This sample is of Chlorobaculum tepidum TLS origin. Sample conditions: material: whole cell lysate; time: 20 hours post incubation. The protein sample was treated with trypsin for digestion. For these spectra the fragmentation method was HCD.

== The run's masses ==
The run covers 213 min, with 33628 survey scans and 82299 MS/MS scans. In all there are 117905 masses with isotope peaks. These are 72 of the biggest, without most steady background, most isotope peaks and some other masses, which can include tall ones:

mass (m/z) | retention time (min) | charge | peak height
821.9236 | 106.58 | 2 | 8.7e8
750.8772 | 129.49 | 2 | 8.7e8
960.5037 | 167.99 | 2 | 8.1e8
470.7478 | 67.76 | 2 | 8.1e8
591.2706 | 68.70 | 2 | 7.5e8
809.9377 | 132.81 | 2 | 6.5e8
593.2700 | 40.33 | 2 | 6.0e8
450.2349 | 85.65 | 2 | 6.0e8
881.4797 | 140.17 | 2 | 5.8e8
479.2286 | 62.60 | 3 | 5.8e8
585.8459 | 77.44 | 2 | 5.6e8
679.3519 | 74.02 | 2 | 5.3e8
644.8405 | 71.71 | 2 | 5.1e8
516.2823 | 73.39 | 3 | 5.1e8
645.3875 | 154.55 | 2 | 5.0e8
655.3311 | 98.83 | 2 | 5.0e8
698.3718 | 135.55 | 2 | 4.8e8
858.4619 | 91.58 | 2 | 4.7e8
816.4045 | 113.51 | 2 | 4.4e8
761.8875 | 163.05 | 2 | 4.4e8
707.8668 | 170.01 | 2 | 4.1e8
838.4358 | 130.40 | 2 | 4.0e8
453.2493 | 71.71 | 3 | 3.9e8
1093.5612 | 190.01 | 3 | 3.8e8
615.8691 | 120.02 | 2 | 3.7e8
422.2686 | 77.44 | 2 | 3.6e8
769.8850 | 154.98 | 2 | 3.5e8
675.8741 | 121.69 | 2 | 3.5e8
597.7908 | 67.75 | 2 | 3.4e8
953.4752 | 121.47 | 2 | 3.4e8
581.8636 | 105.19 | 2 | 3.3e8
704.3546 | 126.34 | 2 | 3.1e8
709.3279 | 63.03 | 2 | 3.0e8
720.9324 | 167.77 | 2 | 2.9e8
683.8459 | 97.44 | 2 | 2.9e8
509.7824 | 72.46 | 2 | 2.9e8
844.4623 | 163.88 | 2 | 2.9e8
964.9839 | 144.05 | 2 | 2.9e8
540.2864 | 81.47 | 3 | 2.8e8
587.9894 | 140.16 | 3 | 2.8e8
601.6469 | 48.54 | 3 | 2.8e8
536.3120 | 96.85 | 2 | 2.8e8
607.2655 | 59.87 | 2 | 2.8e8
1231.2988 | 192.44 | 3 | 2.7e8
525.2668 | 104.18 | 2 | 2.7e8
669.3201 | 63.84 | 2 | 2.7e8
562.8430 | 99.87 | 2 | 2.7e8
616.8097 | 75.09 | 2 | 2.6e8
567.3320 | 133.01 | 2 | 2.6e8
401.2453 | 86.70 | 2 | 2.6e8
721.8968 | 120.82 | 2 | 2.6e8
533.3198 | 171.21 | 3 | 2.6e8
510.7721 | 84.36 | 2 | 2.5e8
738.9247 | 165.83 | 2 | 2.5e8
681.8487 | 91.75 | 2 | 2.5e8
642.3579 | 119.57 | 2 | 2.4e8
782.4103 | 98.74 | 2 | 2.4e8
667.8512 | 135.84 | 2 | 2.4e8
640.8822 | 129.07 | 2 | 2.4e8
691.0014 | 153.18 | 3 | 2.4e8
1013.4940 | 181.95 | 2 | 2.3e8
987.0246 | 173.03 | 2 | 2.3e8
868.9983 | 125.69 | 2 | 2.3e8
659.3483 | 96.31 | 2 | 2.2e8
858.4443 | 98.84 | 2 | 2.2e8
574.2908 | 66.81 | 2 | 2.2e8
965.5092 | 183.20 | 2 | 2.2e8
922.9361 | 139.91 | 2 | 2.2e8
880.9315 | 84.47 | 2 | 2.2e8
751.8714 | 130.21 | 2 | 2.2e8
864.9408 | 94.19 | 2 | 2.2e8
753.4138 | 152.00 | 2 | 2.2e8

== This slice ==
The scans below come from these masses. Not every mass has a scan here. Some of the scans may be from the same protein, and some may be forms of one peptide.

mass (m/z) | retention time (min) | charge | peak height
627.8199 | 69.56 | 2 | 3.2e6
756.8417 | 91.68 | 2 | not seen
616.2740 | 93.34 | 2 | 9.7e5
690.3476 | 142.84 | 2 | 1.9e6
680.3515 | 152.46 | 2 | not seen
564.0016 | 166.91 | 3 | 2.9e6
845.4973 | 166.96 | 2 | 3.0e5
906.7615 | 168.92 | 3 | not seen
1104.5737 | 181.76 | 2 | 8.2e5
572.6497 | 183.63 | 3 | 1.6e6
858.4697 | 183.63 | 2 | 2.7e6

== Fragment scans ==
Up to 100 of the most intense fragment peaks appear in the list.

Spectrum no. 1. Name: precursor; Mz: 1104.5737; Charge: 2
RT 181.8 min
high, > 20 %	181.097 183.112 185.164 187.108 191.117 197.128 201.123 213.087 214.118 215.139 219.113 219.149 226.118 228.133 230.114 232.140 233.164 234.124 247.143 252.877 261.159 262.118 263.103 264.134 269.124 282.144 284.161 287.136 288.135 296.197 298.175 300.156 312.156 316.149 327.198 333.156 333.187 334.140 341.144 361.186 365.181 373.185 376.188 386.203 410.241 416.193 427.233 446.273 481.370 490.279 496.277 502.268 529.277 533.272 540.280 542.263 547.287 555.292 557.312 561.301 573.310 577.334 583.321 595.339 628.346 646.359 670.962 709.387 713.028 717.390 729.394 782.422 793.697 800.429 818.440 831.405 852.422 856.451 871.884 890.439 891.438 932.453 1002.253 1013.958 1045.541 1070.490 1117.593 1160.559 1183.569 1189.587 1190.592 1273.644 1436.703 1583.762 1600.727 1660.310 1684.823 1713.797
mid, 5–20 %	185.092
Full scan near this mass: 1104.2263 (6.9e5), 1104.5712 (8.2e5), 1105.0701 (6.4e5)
Peptide: LVPDVTFYLDLTPEDALMR - very likely
Peak assignments:
1273.644	y11
1436.703	y12
831.405	y7
1160.559	y10
490.279	y4
1045.541	y9
932.453	y8
1583.762	y13
1684.823	y14
185.164	a2

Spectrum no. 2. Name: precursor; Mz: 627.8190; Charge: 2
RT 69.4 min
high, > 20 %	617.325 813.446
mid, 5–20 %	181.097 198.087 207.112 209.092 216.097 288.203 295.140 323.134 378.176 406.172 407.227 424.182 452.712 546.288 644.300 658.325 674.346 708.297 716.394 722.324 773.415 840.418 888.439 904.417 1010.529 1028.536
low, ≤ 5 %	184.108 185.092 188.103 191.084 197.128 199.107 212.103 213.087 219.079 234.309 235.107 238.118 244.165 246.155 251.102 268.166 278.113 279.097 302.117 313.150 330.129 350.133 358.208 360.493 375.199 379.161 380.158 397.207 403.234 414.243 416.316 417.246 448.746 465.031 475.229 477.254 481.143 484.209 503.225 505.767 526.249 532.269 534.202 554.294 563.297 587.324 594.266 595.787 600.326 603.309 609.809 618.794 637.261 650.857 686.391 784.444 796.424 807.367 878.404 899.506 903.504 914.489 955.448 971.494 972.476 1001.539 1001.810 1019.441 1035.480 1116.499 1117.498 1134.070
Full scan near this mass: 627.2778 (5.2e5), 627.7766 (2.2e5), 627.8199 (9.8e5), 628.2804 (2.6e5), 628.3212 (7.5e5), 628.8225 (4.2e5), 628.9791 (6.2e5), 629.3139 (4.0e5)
Peptide: EPGGTPVAEEIR - near certain
Peak assignments:
813.446	y7
617.325	y5
288.203	y2
198.087	internal GGT-18
1028.536	y10
209.092	b2-18
424.182	b5-18
716.394	y6
407.227	y7^2
216.097	internal GGT
1010.529	y10-18
323.134	b4-18
546.288	y4
914.489	y8
199.107	a2
417.246	y3
197.128	internal PV
563.297	y11^2
268.166	internal PVA
477.254	y9-18^2
448.746	y8-18^2
796.424	y7-17
212.103	internal PGG
526.249	internal PVAEE
397.207	internal PVAE
330.129	internal AEE
313.150	internal PGGT
505.767	y10-18^2
554.294	y11-18^2
Probably mixed in: AYDPVAM[Oxidation]DEAR (2+), giving b2 235.107, y2 246.155, b3 350.133, y3 375.199, y5 637.261, y6 708.297, y7 807.367, y8 904.417, y9 1019.441

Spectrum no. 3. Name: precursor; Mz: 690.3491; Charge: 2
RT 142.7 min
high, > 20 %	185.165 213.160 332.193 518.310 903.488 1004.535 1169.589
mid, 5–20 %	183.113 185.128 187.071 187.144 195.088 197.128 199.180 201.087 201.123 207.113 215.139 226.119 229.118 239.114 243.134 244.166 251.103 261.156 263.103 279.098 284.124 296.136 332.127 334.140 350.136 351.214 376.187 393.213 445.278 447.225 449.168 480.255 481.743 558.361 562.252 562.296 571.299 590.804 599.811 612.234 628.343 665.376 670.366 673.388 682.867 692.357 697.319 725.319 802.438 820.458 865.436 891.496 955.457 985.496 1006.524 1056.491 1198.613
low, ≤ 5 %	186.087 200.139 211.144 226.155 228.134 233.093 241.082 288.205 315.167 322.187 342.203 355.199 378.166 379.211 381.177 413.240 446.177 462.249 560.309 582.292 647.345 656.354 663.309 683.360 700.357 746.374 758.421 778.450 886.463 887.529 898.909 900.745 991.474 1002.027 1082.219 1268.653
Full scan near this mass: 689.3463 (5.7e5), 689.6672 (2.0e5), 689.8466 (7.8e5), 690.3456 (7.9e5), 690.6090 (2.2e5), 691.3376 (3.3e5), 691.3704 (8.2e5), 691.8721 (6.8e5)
Peptide: [Acetyl]-MLISFEGIDGAGK - long shot
Peak assignments:
332.193	y4
447.225	y5
560.309	y6
315.167	y4-17
746.374	y8

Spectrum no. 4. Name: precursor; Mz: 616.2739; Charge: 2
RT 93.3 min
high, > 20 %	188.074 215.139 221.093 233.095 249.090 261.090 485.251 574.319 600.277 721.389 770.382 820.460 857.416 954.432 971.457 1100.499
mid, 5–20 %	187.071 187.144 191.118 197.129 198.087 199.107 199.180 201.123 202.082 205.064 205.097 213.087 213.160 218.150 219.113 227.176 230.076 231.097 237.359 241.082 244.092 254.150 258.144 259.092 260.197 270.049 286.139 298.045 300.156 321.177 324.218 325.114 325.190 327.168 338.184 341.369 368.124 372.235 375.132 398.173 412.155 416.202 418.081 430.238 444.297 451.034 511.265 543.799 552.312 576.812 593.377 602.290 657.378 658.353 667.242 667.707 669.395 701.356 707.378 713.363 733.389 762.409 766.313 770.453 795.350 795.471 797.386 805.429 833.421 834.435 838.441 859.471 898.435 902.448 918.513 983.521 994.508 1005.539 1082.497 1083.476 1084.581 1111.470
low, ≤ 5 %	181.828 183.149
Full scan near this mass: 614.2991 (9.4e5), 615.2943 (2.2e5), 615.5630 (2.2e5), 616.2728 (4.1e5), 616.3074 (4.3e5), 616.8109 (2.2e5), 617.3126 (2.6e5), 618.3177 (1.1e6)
Peptide: MENSGLDFYR - near certain
Peak assignments:
971.457	y8
233.095	a2
770.382	y6
857.416	y7
600.277	y4
485.251	y3
1100.499	y9
261.090	b2
954.432	y8-17
1083.476	y9-17
1082.497	y9-18
713.363	y5
375.132	b3
258.144	internal SGL
338.184	y2
286.139	internal GLD

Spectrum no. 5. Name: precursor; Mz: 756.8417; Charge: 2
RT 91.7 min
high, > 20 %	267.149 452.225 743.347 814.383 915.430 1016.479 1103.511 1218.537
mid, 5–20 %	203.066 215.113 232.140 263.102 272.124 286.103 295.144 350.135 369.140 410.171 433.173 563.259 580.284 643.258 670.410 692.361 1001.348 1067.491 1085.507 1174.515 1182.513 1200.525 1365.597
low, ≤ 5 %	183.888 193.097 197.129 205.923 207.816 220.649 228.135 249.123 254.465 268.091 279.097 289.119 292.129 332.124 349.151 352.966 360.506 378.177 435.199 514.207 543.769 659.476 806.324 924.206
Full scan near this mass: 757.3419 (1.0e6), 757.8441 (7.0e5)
Peptide: FFDSTTAYQGYGR - near certain
Peak assignments:
1218.537	y11
267.149	a2
915.430	y8
1103.511	y10
814.383	y7
743.347	y6
1016.479	y9
452.225	y4
580.284	y5
410.171	b3
295.144	b2
263.102	internal FD
1365.597	y12
232.140	y2
1200.525	y11-18
563.259	y5-17
350.135	internal FDS
203.066	internal DS
215.113	y2-17
1085.507	y10-18
292.129	internal YQ
332.124	internal FDS-18
349.151	internal YQG
435.199	y4-17
378.177	y3-17

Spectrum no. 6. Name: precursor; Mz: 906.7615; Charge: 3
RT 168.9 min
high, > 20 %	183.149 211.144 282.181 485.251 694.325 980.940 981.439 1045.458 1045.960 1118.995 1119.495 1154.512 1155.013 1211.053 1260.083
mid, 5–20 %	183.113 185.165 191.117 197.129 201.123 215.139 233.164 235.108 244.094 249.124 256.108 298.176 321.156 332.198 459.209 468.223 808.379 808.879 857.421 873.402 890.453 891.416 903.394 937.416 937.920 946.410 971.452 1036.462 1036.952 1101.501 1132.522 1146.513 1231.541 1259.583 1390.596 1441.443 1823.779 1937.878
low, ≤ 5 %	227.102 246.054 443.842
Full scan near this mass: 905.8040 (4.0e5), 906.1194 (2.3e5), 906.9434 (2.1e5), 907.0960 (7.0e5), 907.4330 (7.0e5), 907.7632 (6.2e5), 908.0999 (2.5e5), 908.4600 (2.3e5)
Relative to scan 4, this peptide measures about 1486.73 Da heavier. The peaks in common include that scan's y3, y7 and y8.
Peptide: SLPLAFESEELDRMENSGLDFYR - near certain
Peak assignments:
1155.013	y19^2 iso1
485.251	y3
1119.495	y18^2 iso1
1154.512	y19^2
981.439	y16^2 iso1
282.181	internal PLA
1045.960	y17^2 iso1
1118.995	y18^2
694.325	y11^2
980.940	y16^2
1045.458	y17^2
1211.053	y20^2
1259.583	y21^2
201.123	b2
1036.952	y17-17^2
321.156	y2-17
808.879	y13^2 iso1
937.920	y15^2 iso1
298.176	b3
857.421	y7
1231.541	y10
937.416	y15^2
468.223	y3-17
971.452	y8
1036.462	y17-18^2
459.209	internal SEEL
332.198	internal LAF
808.379	y13^2
183.113	b2-18

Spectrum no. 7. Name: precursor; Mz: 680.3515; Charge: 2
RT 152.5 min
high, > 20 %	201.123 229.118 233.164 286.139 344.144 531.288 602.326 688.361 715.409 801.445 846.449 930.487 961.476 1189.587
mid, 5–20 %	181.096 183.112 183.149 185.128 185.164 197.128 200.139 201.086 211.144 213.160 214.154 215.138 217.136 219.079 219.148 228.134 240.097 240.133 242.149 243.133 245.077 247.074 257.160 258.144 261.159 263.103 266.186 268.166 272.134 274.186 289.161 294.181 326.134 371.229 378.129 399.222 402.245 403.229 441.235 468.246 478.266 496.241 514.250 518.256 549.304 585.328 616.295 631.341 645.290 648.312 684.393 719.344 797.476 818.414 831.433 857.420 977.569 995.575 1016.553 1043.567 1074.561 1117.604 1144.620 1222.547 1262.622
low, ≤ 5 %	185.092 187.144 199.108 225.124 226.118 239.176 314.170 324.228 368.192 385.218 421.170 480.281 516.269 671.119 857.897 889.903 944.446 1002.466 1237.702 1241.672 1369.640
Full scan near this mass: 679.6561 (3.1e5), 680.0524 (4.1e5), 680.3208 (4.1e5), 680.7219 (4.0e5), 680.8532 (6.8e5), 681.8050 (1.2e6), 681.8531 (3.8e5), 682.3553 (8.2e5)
Peptide: GLDLDMLAEINR - near certain
Peak assignments:
961.476	y8
846.449	y7
602.326	y5
715.409	y6
286.139	b3
1189.587	y10
531.288	y4
344.144	internal DLD
1074.561	y9
402.245	y3
289.161	y2
496.241	b5-18
258.144	a3
272.134	y2-17
514.250	b5
371.229	a4
645.290	b6
399.222	b4
944.446	y8-17
385.218	y3-17
314.170	internal LAE
Probably mixed in: IVKEVDLPTIEIGLDEVR (3+), giving b2 213.160, y2 274.186, y3 403.229, y4 518.256, y5 631.341, b6 684.393, y6 688.361, b7 797.476, y7 801.445, y8 930.487, b9 995.575, y9 1043.567, y10 1144.620, b11 1237.702, y11 1241.672

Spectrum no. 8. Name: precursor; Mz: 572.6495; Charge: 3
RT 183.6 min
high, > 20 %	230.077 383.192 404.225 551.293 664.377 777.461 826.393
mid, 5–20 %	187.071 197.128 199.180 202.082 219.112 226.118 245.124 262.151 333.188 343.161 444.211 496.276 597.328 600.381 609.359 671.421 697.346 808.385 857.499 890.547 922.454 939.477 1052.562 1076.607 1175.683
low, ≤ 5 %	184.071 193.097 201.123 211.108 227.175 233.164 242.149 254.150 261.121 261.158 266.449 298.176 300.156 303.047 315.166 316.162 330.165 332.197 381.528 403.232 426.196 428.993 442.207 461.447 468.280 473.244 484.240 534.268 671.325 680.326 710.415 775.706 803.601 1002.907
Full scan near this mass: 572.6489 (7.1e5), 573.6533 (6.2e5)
Peptide: NDITPVGELLLFAASR - near certain
Peak assignments:
551.293	y5
664.377	y6
404.225	y4
777.461	y7
230.077	b2
383.192	internal PVGE
826.393	b8
939.477	b9
343.161	b3
1076.607	y10
333.188	y3
444.211	b4
496.276	internal PVGEL
202.082	a2
890.547	y8
197.128	internal PV
199.180	internal LL-28
808.385	b8-18
262.151	y2
187.071	internal GE
245.124	y2-17
609.359	internal PVGELL
697.346	b7
219.112	internal FA
922.454	b9-17
1052.562	b10
1175.683	y11
298.176	internal TPV
233.164	internal LF-28
254.150	internal PVG
534.268	y5-17
227.175	internal LL
680.326	b7-17
316.162	y3-17
426.196	b4-18
330.165	internal DIT
332.197	internal LFA
315.166	a3
403.232	internal LFAA
261.158	internal LF
300.156	internal GEL

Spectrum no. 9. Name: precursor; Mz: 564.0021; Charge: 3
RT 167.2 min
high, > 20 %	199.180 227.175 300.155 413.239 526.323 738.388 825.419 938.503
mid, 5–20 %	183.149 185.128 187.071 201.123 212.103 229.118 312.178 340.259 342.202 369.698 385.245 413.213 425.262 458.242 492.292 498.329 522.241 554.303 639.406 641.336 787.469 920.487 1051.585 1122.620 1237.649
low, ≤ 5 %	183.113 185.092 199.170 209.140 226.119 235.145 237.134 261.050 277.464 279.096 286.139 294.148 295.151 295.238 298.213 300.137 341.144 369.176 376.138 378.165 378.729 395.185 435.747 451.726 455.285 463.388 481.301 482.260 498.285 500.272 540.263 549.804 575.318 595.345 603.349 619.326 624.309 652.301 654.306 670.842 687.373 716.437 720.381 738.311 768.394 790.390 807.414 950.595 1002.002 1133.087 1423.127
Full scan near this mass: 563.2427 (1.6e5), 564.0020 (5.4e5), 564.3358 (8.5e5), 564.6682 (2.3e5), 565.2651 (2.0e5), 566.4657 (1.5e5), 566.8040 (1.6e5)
Peptide: IIIIDALLSPSEIHR - near certain
Peak assignments:
199.180	a2
738.388	y6
825.419	y7
938.503	y8
227.175	b2
413.239	internal IIDA
300.155	internal IDA
342.202	internal IID
1237.649	y11
641.336	y5
369.698	y6^2
1051.585	y9
639.406	b6
340.259	b3
385.245	internal ALLS
229.118	internal ID
187.071	internal DA
1122.620	y10
425.262	y3
201.123	internal LS
413.213	y7^2
554.303	y4
312.178	y2
920.487	y8-18
185.128	internal AL
298.213	internal ALL
295.151	y2-17
185.092	internal SP
619.326	y11^2
807.414	y7-18
624.309	y5-17
455.285	internal IIID
183.113	internal LS-18
720.381	y6-18

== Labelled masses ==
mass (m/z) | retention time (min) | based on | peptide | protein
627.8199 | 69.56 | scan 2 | EPGGTPVAEEIR | tmk
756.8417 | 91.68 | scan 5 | FFDSTTAYQGYGR | tmk
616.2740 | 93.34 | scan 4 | MENSGLDFYR | tmk
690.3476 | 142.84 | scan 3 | [Acetyl]-MLISFEGIDGAGK (only a guess) | tmk, if the peptide is right
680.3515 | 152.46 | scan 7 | GLDLDMLAEINR | tmk
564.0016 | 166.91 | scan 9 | IIIIDALLSPSEIHR | tmk
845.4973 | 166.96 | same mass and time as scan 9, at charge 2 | IIIIDALLSPSEIHR | tmk
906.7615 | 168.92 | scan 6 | SLPLAFESEELDRMENSGLDFYR | tmk
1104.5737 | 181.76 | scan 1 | LVPDVTFYLDLTPEDALMR | tmk
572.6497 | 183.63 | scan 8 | NDITPVGELLLFAASR | tmk
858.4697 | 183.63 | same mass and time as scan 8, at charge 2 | NDITPVGELLLFAASR | tmk

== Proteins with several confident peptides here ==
- Scans 1, 2, 4, 5, 6, 7, 8 and 9: 8 peptides of Thymidylate kinase (tmk, Q8KCU7). These scans cover residues 36-47, 55-70, 93-117, 123-141, 147-169 and 186-200 of its 214 residues. Scan 3 may belong here too.